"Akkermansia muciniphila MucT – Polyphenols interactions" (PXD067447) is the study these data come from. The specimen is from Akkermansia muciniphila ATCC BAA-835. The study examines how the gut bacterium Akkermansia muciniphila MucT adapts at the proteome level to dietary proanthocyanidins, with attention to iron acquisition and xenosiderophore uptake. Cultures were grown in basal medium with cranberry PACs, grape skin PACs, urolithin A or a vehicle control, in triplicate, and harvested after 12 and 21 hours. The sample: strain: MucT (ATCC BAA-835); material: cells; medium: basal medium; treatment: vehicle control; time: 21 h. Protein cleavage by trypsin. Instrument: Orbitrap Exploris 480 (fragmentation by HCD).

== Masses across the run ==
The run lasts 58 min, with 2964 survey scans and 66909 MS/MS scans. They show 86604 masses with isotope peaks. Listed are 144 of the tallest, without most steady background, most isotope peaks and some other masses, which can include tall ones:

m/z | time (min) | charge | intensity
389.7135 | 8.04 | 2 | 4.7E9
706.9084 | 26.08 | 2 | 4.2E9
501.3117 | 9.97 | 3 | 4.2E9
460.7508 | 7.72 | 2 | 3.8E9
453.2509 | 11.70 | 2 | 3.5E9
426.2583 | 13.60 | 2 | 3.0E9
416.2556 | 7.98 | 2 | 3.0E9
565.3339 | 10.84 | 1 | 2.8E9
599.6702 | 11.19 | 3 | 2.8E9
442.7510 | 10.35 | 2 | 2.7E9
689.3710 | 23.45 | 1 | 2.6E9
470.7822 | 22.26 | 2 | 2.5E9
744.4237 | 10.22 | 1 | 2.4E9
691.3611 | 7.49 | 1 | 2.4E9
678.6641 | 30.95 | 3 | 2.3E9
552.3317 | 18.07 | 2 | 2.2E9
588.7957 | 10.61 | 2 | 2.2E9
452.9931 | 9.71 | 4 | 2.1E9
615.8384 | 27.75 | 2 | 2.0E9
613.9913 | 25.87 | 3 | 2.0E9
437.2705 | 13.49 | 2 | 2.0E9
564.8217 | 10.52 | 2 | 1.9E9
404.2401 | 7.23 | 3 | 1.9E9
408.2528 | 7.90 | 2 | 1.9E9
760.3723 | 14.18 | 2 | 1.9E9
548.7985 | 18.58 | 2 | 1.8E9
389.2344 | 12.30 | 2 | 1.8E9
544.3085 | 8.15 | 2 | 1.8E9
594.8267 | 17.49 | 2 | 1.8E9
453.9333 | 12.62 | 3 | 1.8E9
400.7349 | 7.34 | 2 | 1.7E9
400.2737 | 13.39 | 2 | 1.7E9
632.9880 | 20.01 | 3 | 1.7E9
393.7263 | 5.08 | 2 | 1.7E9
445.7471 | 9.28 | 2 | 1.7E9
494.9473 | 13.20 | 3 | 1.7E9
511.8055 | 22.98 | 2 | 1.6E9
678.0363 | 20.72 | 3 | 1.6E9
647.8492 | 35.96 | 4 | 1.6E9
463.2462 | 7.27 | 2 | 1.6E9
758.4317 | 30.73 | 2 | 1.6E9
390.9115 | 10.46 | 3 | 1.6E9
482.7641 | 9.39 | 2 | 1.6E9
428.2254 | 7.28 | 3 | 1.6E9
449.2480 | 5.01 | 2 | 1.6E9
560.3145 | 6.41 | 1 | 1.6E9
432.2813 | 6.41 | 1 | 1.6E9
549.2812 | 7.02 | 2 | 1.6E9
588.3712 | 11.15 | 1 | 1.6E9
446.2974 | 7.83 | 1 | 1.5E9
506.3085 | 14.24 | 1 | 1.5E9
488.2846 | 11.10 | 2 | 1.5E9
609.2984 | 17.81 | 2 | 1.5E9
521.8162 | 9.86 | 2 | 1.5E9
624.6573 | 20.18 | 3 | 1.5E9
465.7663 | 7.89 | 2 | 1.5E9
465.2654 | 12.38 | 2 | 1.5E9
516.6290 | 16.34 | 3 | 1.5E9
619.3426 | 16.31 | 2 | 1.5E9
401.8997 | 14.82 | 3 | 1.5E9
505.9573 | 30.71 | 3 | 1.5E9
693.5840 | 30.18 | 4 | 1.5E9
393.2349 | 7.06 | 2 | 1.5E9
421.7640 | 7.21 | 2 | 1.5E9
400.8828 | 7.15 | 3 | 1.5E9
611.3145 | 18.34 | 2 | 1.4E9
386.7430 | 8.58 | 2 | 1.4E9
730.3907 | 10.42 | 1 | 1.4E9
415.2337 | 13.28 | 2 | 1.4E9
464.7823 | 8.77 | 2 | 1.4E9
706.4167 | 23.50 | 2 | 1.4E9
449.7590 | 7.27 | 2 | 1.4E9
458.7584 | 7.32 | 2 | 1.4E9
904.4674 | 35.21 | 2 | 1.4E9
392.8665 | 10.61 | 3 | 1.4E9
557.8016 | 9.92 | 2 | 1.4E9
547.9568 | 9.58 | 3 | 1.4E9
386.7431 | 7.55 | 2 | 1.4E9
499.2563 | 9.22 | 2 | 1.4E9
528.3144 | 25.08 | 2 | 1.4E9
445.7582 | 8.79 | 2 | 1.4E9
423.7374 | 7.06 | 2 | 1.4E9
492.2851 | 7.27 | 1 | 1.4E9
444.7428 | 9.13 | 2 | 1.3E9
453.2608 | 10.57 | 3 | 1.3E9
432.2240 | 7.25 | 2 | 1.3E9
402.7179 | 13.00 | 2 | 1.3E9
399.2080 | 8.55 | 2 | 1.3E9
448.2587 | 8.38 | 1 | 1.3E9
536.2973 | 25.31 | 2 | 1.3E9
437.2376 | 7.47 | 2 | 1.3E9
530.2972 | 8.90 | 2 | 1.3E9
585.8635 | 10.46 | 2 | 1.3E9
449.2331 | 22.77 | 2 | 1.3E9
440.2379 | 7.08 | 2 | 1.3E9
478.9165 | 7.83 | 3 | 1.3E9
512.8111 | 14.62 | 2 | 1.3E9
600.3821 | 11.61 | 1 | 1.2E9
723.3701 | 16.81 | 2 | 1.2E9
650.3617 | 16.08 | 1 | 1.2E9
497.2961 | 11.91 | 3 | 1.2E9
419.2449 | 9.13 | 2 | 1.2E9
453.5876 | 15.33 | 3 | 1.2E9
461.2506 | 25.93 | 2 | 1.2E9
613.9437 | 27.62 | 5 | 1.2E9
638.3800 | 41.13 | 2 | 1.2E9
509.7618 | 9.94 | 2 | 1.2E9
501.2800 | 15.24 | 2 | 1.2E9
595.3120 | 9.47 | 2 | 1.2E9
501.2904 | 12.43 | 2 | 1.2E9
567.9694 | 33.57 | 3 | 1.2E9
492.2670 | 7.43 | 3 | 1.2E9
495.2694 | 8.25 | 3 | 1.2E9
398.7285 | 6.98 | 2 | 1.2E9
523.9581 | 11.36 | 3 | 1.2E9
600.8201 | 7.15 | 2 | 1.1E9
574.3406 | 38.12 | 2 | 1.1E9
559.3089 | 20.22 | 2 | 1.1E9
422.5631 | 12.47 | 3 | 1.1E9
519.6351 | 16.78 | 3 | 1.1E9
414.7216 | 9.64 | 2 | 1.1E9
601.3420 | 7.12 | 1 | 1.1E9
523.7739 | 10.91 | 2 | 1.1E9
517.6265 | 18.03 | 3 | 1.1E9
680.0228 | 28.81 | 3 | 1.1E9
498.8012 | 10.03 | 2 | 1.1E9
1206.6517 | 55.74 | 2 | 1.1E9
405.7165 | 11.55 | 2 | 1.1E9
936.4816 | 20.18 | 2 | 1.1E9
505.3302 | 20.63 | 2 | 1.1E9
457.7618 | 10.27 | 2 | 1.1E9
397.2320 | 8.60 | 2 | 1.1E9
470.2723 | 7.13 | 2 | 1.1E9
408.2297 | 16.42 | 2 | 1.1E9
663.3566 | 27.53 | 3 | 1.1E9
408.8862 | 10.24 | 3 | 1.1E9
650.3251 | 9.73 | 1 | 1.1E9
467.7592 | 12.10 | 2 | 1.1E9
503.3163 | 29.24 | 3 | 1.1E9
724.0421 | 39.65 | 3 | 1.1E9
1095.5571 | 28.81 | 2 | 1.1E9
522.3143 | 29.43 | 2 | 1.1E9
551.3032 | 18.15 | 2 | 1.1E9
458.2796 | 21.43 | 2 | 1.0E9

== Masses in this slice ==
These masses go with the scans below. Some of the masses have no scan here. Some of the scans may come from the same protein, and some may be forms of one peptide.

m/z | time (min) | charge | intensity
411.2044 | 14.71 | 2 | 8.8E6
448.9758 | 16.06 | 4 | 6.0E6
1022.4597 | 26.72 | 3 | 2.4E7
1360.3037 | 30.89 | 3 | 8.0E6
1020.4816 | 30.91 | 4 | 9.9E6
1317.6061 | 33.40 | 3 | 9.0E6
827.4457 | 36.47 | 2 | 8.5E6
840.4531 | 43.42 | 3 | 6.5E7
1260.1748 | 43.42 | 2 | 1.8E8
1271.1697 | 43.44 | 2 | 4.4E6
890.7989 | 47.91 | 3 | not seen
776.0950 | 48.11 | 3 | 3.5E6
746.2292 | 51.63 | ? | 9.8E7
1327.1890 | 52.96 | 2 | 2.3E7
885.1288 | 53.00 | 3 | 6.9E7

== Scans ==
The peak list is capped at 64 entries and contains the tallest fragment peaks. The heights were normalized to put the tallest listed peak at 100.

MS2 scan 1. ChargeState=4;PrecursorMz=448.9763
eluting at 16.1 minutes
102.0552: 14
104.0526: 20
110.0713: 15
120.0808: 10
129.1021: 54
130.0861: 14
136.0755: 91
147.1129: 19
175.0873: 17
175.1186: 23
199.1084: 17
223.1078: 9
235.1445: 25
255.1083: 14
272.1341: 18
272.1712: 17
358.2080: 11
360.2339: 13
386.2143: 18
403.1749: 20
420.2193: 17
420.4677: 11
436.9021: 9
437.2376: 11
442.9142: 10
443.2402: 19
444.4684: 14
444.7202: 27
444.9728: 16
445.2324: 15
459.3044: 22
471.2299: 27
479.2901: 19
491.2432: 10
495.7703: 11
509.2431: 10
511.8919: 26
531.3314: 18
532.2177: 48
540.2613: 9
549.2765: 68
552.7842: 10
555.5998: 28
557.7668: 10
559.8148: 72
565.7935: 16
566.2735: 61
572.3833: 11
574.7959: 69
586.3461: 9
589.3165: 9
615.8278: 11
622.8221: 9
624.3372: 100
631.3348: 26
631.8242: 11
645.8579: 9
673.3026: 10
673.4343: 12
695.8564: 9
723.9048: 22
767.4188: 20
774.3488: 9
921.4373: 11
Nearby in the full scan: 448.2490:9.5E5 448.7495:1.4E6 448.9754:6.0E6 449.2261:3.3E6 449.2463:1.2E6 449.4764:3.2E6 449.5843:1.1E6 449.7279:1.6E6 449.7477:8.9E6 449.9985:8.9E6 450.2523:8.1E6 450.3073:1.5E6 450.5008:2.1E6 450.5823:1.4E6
Proposed peptide: DRMEISRENMDRLK (99%)
Protein: Uncharacterized protein (Amuc_0513, B2UNY1)
Identified fragments: Imm-E 102.0552, Imm-M 104.0526, y1-H2O 129.1021, y1-NH3 130.0861, y1 147.1129, b2-NH3 255.1083, b2 272.1341, b3 403.1749, y13++++ 420.2193, y13++++ isotope 420.4677, prec-H2O++++ 444.4684, b7++ 444.7202, b8++ 509.2431, b12+++ 511.8919, y4 531.3314, b4 532.2177, y9-H2O++ 565.7935, y9++ 574.7959, y10-NH3++ 622.8221, y10++ 631.3348, y11++ 695.8564

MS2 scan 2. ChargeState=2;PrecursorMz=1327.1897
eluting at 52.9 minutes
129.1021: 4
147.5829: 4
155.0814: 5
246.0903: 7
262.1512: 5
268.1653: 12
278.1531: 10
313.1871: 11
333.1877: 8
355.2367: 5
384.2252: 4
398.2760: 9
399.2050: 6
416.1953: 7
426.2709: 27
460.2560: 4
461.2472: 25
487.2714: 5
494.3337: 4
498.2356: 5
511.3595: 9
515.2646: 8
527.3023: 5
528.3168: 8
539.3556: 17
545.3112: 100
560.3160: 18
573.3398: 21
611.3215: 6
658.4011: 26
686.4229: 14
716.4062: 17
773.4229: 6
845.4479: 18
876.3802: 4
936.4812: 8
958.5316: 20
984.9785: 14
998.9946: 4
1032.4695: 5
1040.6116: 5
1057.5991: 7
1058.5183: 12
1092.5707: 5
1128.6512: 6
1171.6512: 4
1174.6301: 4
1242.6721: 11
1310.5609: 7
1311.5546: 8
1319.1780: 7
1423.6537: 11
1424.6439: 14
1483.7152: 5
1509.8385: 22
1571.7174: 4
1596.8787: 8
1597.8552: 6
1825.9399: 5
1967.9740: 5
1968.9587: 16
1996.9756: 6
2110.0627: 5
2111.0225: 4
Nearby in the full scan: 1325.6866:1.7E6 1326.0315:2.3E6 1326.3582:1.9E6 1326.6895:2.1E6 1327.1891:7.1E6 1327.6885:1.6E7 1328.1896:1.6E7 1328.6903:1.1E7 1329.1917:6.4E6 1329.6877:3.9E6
Proposed peptide: LGIAALFPKEMGMMAGVYDIPGIMK (99%)
Protein: Uncharacterized protein (Amuc_0513, B2UNY1)
Identified fragments: y1-H2O 129.1021, internal IPG 268.1653, y2 278.1531, internal GIAA 313.1871, b4 355.2367, a5 398.2760, internal PGIM 399.2050, b5 426.2709, a6 511.3595, b6 539.3556, y5 545.3112, y6 658.4011, b7 686.4229, y7 773.4229, y8 936.4812, b10 1040.6116, y10 1092.5707, b11 1171.6512
Likely also present: MNIGVLNSGGDSPGLNAVIEGVVGAASR, charge 2, m/z 1327.68; its peaks: b2 246.0903, y2 262.1512, y3 333.1877, b4 416.1953, y5 461.2472, b5 515.2646, y6 560.3160, y8 716.4062, y9 845.4479, y10 958.5316, y11 1057.5991, y13 1242.6721, y16 1509.8385, y17 1596.8787, y20 1825.9399

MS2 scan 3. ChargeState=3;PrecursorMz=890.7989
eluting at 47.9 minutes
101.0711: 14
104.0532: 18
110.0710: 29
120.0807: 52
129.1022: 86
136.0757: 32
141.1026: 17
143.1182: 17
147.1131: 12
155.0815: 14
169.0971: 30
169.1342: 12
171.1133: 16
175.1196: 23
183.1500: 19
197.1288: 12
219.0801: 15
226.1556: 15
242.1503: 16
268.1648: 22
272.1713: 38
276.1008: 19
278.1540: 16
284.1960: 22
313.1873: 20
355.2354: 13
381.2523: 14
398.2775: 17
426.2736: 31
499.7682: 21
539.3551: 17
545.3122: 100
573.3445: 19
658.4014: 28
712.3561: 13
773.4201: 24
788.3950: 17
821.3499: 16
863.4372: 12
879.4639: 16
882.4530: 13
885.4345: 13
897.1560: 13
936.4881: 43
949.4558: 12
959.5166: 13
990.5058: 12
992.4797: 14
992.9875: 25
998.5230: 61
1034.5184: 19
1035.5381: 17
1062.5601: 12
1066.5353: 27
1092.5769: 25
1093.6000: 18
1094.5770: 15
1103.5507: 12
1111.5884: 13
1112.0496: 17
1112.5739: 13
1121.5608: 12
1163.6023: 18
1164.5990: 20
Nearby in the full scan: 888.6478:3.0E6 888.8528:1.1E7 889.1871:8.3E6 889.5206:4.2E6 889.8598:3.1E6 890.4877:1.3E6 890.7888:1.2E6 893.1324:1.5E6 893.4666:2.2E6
Proposed peptide: LGIAALFPKEMGMM(ox)AGVYDIPGIMK selected as M+1 (40%); LGIAALFPKEMGM(ox)MAGVYDIPGIMK selected as M+1 (35%); LGIAALFPKEM(ox)GMMAGVYDIPGIMK selected as M+1 (25%)
Protein: Uncharacterized protein (Amuc_0513, B2UNY1)
Identified fragments, taking the likeliest candidate: Imm-M 104.0532, Imm-F 120.0807, y1-H2O 129.1022, Imm-Y 136.0757, a2 143.1182, y1 147.1131, b2 171.1133, internal GIA 242.1503, internal IPG 268.1648, internal M(ox)AG 276.1008, y2 278.1540, b3 284.1960, internal GIAA 313.1873, b4 355.2354, internal IPGI 381.2523, a5 398.2775, b5 426.2736, b6 539.3551, y5 545.3122, y6 658.4014, y7 773.4201, y8 936.4881, y18++ 992.4797, y18++ isotope 992.9875, y10 1092.5769, y11 1163.6023, y11 isotope 1164.5990

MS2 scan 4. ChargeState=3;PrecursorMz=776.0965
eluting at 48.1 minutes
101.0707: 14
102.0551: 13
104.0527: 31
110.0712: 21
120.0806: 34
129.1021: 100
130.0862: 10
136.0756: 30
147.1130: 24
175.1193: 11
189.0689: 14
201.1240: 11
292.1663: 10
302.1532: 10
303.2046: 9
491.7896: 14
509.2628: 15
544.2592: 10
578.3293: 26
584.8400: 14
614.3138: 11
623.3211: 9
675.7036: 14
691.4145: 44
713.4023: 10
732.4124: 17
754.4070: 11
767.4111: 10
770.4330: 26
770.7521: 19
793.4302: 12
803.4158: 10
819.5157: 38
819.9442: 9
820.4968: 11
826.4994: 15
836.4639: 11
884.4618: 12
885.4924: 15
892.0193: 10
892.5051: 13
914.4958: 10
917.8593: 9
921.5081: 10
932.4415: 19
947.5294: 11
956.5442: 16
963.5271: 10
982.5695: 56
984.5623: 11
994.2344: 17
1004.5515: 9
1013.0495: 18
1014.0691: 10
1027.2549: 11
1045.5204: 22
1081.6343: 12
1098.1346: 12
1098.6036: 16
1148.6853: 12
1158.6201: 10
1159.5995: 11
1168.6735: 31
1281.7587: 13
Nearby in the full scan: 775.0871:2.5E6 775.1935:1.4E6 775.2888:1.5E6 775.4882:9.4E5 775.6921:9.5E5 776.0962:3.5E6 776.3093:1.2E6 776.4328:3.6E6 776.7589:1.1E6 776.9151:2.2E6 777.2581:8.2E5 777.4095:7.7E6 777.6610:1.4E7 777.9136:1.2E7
Proposed peptide: MGLNQMKEILSVYKLFQGVK (99%)
Protein: Uncharacterized protein (Amuc_0513, B2UNY1)
Identified fragments: Imm-Q 101.0707, Imm-E 102.0551, Imm-M 104.0527, Imm-F 120.0806, y1-H2O 129.1021, y1-NH3 130.0862, Imm-Y 136.0756, y1 147.1130, b2 189.0689, internal LS 201.1240, internal YK 292.1663, b3 302.1532, y3 303.2046, y8++ 491.7896, b5 544.2592, y5 578.3293, y10++ 584.8400, b11-H2O++ 614.3138, b11++ 623.3211, y6 691.4145, y18+++ 713.4023, y19+++ 732.4124, prec-NH3+++ 770.4330, y7 819.5157, y14++ 826.4994, y15++ 892.0193, b8 932.4415, y16-NH3++ 947.5294, y8 982.5695, y17-NH3++ 1004.5515, y17++ 1013.0495, b9 1045.5204, y9 1081.6343, y19++ 1098.1346, b10 1158.6201, y10 1168.6735, y11 1281.7587

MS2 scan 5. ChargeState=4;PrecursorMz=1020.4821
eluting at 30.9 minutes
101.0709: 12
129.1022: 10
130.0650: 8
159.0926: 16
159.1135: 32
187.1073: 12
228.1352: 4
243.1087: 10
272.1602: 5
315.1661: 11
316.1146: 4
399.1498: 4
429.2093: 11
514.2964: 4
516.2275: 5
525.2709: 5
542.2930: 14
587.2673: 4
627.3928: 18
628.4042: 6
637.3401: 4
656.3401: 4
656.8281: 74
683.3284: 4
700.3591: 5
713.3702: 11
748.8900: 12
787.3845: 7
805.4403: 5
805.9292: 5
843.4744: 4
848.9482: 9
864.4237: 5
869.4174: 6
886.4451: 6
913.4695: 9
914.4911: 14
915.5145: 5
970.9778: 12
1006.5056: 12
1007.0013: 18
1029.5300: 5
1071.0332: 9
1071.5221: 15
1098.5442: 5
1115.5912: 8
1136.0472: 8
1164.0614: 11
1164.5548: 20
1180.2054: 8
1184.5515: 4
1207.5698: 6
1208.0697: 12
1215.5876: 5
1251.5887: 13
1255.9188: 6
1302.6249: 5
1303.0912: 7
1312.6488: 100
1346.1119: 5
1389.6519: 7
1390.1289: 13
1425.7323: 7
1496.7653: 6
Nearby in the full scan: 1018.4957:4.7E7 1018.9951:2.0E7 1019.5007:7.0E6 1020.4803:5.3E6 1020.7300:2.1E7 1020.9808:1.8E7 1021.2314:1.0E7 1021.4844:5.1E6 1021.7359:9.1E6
Proposed peptide: SVQNLNMVKTWSSCSSGEEADESIAIPGEDASEPVQRK (99%)
Protein: Uncharacterized protein (Amuc_0513, B2UNY1)
Identified fragments: Imm-Q 101.0709, y1-H2O 129.1022, Imm-W 159.0926, a2 159.1135, b2 187.1073, internal VQ 228.1352, internal QN 243.1087, internal SIA 272.1602, b3 315.1661, internal GEE 316.1146, internal PGED 399.1498, b4 429.2093, a5 514.2964, b5-NH3 525.2709, b5 542.2930, y5 627.3928, b6 656.3401, y12++ 656.8281, y13++ 713.3702, y14++ 748.8900, b7 787.3845, y15++ 805.4403, y7 843.4744, y16++ 848.9482, b8-NH3 869.4174, b8 886.4451, y17++ 913.4695, y18++ 970.9778, y19++ 1006.5056, y19++ isotope 1007.0013, y9 1029.5300, y20++ 1071.0332, b10 1115.5912, y22++ 1164.0614, y22++ isotope 1164.5548, y23++ 1207.5698, y23++ isotope 1208.0697, y11 1215.5876, y12 1312.6488, y26++ 1346.1119, y13 1425.7323, y14 1496.7653

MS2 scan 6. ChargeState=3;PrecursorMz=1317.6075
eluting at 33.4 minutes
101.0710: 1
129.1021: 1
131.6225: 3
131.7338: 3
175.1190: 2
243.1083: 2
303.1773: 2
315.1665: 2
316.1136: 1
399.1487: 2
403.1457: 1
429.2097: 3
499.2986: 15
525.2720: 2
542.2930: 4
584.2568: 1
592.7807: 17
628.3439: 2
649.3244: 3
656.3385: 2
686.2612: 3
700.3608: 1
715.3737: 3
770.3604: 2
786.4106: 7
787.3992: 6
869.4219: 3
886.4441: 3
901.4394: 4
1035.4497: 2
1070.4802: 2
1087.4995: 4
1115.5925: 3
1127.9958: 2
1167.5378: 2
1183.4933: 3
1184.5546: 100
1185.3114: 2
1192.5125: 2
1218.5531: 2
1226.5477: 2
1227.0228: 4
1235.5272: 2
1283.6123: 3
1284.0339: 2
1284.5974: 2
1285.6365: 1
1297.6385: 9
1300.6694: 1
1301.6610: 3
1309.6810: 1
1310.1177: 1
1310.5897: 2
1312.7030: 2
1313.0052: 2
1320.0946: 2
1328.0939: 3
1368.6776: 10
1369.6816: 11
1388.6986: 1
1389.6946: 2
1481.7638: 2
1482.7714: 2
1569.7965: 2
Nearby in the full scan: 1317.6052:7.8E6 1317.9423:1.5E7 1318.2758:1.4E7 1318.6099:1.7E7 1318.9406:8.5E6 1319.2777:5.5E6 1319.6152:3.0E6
Relative to scan 5, this peptide measures about 128.10 Da lighter. The peaks in common include scan 5's b3, b4, b5, b6, b8 and b10. Moved by the same mass: that scan's y5 to 499.2986 (y4 here), y7 to 715.3737 (y6 here), y9 to 901.4394 (y8 here), y11 to 1087.4995 (y10 here), y12 to 1184.5546 (y11 here).
Proposed peptide: SVQNLNMVKTWSSCSSGEEADESIAIPGEDASEPVQR (99%)
Protein: Uncharacterized protein (Amuc_0513, B2UNY1)
Identified fragments: Imm-Q 101.0710, y1 175.1190, internal QN 243.1083, y2 303.1773, b3 315.1665, internal GEE 316.1136, internal PGED 399.1487, internal SGEE 403.1457, b4 429.2097, y4 499.2986, b5-NH3 525.2720, b5 542.2930, y11++ 592.7807, y5 628.3439, y12++ 649.3244, b6 656.3385, y6 715.3737, y7 786.4106, b8-NH3 869.4219, b8 886.4441, y8 901.4394, y10-NH3 1070.4802, y10 1087.4995, b10 1115.5925, y11-NH3 1167.5378, b22-NH3++ 1183.4933, y11 1184.5546, b23-NH3++ 1227.0228, b23++ 1235.5272, y12 1297.6385, b11 1301.6610, y13 1368.6776, y13 isotope 1369.6816, b12 1388.6986, b12 isotope 1389.6946, y14 1481.7638, y14 isotope 1482.7714

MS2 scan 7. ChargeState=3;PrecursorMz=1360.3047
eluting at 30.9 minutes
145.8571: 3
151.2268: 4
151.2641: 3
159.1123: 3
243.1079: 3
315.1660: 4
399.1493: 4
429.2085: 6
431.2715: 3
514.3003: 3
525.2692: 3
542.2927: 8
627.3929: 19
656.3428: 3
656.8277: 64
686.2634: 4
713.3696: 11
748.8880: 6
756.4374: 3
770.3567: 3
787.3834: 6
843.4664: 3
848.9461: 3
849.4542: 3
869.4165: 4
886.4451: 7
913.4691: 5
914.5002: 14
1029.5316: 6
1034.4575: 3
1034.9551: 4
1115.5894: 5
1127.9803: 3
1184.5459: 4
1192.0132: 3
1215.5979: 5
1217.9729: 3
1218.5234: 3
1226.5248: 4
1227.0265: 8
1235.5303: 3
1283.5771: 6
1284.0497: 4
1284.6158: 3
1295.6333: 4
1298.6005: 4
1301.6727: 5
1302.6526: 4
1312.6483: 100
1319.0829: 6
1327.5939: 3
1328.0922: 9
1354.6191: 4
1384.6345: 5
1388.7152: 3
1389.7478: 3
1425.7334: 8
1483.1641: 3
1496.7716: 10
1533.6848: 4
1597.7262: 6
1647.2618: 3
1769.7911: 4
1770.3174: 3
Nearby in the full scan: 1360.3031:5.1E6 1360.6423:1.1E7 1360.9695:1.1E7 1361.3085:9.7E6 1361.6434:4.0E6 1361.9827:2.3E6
The same neutral mass as scan 5, in a different charge state and at about the same time. Shared peaks include that scan's y12, y12++, y13, y13++, y14, y14++, y16++ and y17++.
Proposed peptide: SVQNLNMVKTWSSCSSGEEADESIAIPGEDASEPVQRK (99%)
Protein: Uncharacterized protein (Amuc_0513, B2UNY1)
Identified fragments: a2 159.1123, internal QN 243.1079, b3 315.1660, internal PGED 399.1493, b4 429.2085, y3 431.2715, a5 514.3003, b5-NH3 525.2692, b5 542.2927, y5 627.3929, y12++ 656.8277, y13++ 713.3696, y14++ 748.8880, y6 756.4374, b7-NH3 770.3567, b7 787.3834, y7 843.4664, y16++ 848.9461, y16++ isotope 849.4542, b8-NH3 869.4165, b8 886.4451, y17++ 913.4691, y8 914.5002, y9 1029.5316, b19++ 1034.4575, b19++ isotope 1034.9551, b10 1115.5894, b22++ 1192.0132, y11 1215.5979, b23-H2O++ 1226.5248, b23-H2O++ isotope 1227.0265, b23++ 1235.5303, y12-NH3 1295.6333, b11 1301.6727, y12 1312.6483, b25-NH3++ 1319.0829, b25++ 1327.5939, b25++ isotope 1328.0922, prec-NH3+++ 1354.6191, y13 1425.7334, y14 1496.7716

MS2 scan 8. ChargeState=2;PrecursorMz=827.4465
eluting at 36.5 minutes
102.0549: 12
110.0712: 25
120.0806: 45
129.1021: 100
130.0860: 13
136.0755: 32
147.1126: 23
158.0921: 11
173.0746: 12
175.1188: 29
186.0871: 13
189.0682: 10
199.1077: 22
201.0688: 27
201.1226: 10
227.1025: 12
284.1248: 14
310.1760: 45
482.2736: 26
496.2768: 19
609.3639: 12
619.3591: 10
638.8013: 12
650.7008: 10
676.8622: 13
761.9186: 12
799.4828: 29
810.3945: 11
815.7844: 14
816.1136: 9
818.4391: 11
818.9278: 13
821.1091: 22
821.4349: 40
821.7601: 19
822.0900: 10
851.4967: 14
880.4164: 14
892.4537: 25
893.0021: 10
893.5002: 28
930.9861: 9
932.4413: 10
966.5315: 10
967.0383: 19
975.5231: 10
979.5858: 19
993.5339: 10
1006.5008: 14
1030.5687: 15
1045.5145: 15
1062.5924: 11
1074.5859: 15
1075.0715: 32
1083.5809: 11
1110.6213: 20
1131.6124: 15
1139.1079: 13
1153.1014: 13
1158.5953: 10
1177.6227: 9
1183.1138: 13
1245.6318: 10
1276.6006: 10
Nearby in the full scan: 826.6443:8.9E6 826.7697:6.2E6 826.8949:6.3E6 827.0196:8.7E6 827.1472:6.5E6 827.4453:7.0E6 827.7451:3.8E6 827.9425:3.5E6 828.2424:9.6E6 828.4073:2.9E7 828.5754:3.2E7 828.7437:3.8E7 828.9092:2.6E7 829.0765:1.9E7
Compared with scan 4, the neutral mass is about 672.39 Da lighter. Recurring here: scan 4's b2, b8, b9, b10 and y1. Moved by the same mass, divided by the ion's charge: scan 4's y8 to 310.1760 (y2 here), y10 to 496.2768 (y4 here), y11 to 609.3639 (y5 here), y17++ to 676.8622 (y11++ here).
Proposed peptide: MGLNQMKEILSVYK (90%)
Protein: Uncharacterized protein (Amuc_0513, B2UNY1)
Identified fragments: Imm-E 102.0549, y1-H2O 129.1021, y1-NH3 130.0860, Imm-Y 136.0755, y1 147.1126, b2 189.0682, y2 310.1760, y4 496.2768, y5 609.3639, y11++ 676.8622, y13++ 761.9186, prec-H2O++ 818.4391, prec-NH3++ 818.9278, y7 851.4967, b8 932.4413, y8 979.5858, b9 1045.5145, y9 1110.6213, b10 1158.5953, b11 1245.6318

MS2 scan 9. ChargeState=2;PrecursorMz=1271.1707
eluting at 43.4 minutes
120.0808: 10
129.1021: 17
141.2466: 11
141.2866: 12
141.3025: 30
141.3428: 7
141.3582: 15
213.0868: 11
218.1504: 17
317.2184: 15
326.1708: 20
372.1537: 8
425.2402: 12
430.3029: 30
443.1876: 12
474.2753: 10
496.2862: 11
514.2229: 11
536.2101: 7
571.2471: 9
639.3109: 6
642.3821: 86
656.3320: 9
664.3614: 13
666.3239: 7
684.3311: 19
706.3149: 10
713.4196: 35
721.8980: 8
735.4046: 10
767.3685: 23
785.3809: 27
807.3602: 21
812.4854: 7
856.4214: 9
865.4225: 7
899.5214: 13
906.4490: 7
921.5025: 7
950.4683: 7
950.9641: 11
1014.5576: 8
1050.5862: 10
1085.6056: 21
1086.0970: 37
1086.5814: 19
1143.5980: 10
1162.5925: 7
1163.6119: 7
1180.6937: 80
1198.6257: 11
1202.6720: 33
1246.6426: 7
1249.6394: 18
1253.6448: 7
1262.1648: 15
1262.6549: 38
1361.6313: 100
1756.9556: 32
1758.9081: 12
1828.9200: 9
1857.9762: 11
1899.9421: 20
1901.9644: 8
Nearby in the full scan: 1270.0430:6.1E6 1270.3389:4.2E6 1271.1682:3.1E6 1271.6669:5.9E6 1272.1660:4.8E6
Proposed peptide: AGQDAAGLTPAASLDPLASVAPDLVAK and a sodium ion in place of a proton (+21.982 Da), position not fixed by the fragments (90%)
Protein: Uncharacterized protein (Amuc_0513, B2UNY1)
Identified fragments: y1-H2O 129.1021, internal PD 213.0868, y2 218.1504, y3 317.2184, internal PDL 326.1708, b4 372.1537, internal PDLV 425.2402, y4 430.3029, b5 443.1876, b6 514.2229, b7 571.2471, y6 642.3821, a8 656.3320, b8-H2O 666.3239, b8 684.3311, y7 713.4196, b9-H2O 767.3685, b9 785.3809, y8 812.4854, y9 899.5214, y21++ 1014.5576, y12 1180.6937, y25-NH3++ 1198.6257, prec-H2O++ 1262.1648, prec-NH3++ 1262.6549, b15 1361.6313, y18 1756.9556, b20 1828.9200, y19 1857.9762, b21 1899.9421

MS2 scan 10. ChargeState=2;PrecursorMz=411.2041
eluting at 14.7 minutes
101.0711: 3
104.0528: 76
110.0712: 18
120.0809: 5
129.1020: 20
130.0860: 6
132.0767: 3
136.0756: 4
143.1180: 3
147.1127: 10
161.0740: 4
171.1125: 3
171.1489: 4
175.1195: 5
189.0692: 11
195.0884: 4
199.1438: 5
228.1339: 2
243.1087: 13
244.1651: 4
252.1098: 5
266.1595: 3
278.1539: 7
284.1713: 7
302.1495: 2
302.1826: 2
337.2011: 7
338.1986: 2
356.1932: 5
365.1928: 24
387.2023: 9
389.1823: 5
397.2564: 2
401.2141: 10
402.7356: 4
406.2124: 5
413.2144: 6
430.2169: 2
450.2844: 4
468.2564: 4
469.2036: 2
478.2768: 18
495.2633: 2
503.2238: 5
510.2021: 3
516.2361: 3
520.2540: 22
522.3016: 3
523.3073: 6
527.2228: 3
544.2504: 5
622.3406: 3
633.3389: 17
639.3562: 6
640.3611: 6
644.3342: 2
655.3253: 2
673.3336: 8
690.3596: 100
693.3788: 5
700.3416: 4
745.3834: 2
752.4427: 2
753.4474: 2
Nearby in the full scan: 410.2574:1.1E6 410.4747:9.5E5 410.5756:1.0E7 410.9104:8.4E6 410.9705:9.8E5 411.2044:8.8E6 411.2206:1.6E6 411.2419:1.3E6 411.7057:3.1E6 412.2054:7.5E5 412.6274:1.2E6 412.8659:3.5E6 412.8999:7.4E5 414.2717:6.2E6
Compared with scan 4, the neutral mass is about 1504.87 Da lighter. The peaks in common include that scan's b2, b3, b5 and y1.
Proposed peptide: MGLNQMK (99%)
Protein: Uncharacterized protein (Amuc_0513, B2UNY1)
Identified fragments: Imm-Q 101.0711, Imm-M 104.0528, y1-H2O 129.1020, y1-NH3 130.0860, internal GL-CO 143.1180, y1 147.1127, a2 161.0740, internal GL 171.1125, b2 189.0692, internal LN 228.1339, internal NQ 243.1087, y2 278.1539, b3 302.1495, internal LNQ 356.1932, y3-NH3 389.1823, y3 406.2124, internal GLNQ 413.2144, y4-NH3 503.2238, y4 520.2540, b5-NH3 527.2228, b5 544.2504, y5 633.3389, y6-NH3 673.3336, y6 690.3596
Likely also present: HGGIIINQLHK, charge 3, m/z 410.58; its peaks: b2 195.0884, b3 252.1098, y2 284.1713, b4 365.1928, y3 397.2564, b5 478.2768, y5 639.3562, y6 752.4427

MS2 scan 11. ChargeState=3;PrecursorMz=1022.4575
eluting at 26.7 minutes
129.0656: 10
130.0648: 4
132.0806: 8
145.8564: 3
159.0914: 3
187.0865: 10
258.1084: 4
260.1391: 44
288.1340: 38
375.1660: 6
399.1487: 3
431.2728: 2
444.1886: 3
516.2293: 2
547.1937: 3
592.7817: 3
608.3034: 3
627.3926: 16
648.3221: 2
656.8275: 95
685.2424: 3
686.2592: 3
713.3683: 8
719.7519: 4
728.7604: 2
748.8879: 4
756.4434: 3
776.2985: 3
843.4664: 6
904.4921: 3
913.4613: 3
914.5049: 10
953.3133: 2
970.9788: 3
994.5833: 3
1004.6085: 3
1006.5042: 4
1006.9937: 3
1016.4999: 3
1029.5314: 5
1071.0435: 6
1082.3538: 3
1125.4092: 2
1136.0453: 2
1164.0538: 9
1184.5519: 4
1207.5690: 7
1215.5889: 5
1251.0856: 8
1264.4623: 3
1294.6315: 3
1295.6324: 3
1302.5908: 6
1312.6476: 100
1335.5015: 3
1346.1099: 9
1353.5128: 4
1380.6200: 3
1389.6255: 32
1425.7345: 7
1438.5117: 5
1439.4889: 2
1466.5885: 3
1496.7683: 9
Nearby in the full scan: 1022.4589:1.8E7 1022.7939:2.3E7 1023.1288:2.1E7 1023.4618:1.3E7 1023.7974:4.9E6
Relative to scan 7, this peptide measures about 1013.54 Da lighter. Recurring here: scan 7's y11, y12, y12++, y13, y13++, y14, y14++ and y17++. Shifted by that mass: that scan's b11 to 288.1340 (b2 here).
Proposed peptide: TWSSCSSGEEADESIAIPGEDASEPVQRK (99%)
Protein: Uncharacterized protein (Amuc_0513, B2UNY1)
Identified fragments: Imm-W 159.0914, a2 260.1391, b2 288.1340, b3 375.1660, internal PGED 399.1487, y3 431.2728, b4-H2O 444.1886, b5-H2O 547.1937, y11++ 608.3034, y5 627.3926, y12++ 656.8275, y13++ 713.3683, y14++ 748.8879, y7 843.4664, y17++ 913.4613, y8 914.5049, y18++ 970.9788, y19++ 1006.5042, y9 1029.5314, b11 1125.4092, y22++ 1164.0538, y23++ 1207.5690, y11 1215.5889, y24++ 1251.0856, y12-H2O 1294.6315, y12-NH3 1295.6324, y25++ 1302.5908, y12 1312.6476, y26++ 1346.1099, y27-H2O++ 1380.6200, y27++ 1389.6255, y13 1425.7345, b14-H2O 1438.5117, y14 1496.7683

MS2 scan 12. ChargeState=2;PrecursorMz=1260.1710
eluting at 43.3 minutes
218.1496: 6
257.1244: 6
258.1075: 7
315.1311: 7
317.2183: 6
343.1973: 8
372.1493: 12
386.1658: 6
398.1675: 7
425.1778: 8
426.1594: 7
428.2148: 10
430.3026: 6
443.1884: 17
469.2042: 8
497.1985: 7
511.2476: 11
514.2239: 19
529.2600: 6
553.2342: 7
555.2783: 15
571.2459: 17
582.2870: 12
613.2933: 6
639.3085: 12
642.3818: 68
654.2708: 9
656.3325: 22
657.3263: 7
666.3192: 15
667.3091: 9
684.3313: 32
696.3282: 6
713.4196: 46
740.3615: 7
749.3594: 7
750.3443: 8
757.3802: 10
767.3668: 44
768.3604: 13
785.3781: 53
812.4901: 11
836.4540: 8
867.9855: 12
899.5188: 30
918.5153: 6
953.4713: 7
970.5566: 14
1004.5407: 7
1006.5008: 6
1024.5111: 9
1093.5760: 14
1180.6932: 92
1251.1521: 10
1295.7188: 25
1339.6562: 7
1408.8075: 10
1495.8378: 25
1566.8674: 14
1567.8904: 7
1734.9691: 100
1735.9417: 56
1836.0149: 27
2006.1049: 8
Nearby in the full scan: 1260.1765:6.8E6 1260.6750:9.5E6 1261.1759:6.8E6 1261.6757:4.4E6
Relative to scan 9, the neutral mass is about 22.00 Da lighter. The peaks in common include scan 9's y2, y3, y4, y6, y7, y8, y9 and y12. Moved by the same mass: that scan's b15 to 1339.6562, y18 to 1734.9691, y19 to 1836.0149.
Proposed peptide: AGQDAAGLTPAASLDPLASVAPDLVAK (99%)
Protein: Uncharacterized protein (Amuc_0513, B2UNY1)
Identified fragments: y2 218.1496, b3 257.1244, internal DAA 258.1075, internal QDA 315.1311, y3 317.2183, internal AGLT 343.1973, b4 372.1493, internal QDAA 386.1658, b5-H2O 425.1778, b5-NH3 426.1594, y4 430.3026, b5 443.1884, b6-NH3 497.1985, b6 514.2239, b7-H2O 553.2342, internal PAASLD 555.2783, b7 571.2459, y6 642.3818, a8 656.3325, b8-H2O 666.3192, b8-NH3 667.3091, b8 684.3313, y7 713.4196, a9 757.3802, b9-H2O 767.3668, b9-NH3 768.3604, b9 785.3781, y8 812.4901, y18++ 867.9855, y9 899.5188, y19++ 918.5153, b11 953.4713, y10 970.5566, b12-H2O 1006.5008, b12 1024.5111, y12 1180.6932, y13 1295.7188, b15 1339.6562, y14 1408.8075, y15 1495.8378, y16 1566.8674, y18 1734.9691, y19 1836.0149, y21 2006.1049

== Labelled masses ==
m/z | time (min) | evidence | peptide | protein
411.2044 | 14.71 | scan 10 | MGLNQMK | Uncharacterized protein (B2UNY1)
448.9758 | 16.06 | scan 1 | DRMEISRENMDRLK | Uncharacterized protein (B2UNY1)
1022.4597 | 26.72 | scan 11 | TWSSCSSGEEADESIAIPGEDASEPVQRK | Uncharacterized protein (B2UNY1)
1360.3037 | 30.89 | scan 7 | SVQNLNMVKTWSSCSSGEEADESIAIPGEDASEPVQRK | Uncharacterized protein (B2UNY1)
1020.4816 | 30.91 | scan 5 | SVQNLNMVKTWSSCSSGEEADESIAIPGEDASEPVQRK | Uncharacterized protein (B2UNY1)
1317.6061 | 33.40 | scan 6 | SVQNLNMVKTWSSCSSGEEADESIAIPGEDASEPVQR | Uncharacterized protein (B2UNY1)
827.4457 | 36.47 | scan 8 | MGLNQMKEILSVYK | Uncharacterized protein (B2UNY1)
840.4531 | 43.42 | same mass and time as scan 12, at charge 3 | AGQDAAGLTPAASLDPLASVAPDLVAK | Uncharacterized protein (B2UNY1)
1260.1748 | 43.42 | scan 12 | AGQDAAGLTPAASLDPLASVAPDLVAK | Uncharacterized protein (B2UNY1)
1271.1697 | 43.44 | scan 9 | AGQDAAGLTPAASLDPLASVAPDLVAK with a sodium ion in place of a proton (+21.982 Da); the site is not settled | Uncharacterized protein (B2UNY1)
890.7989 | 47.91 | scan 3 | LGIAALFPKEMGMM(ox)AGVYDIPGIMK selected as M+1 (site uncertain) | Uncharacterized protein (B2UNY1)
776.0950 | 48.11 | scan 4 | MGLNQMKEILSVYKLFQGVK | Uncharacterized protein (B2UNY1)
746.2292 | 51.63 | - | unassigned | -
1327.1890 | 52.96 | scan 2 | LGIAALFPKEMGMMAGVYDIPGIMK | Uncharacterized protein (B2UNY1)
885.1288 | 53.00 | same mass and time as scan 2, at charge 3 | LGIAALFPKEMGMMAGVYDIPGIMK | Uncharacterized protein (B2UNY1)

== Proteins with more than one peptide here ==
- Scans 1, 2, 3, 4, 5, 6, 7, 8, 9, 10, 11 and 12: 9 peptides of Uncharacterized protein (Amuc_0513, B2UNY1). These scans cover residues 32-58, 63-125, 157-176 and 285-298 of its 733 residues.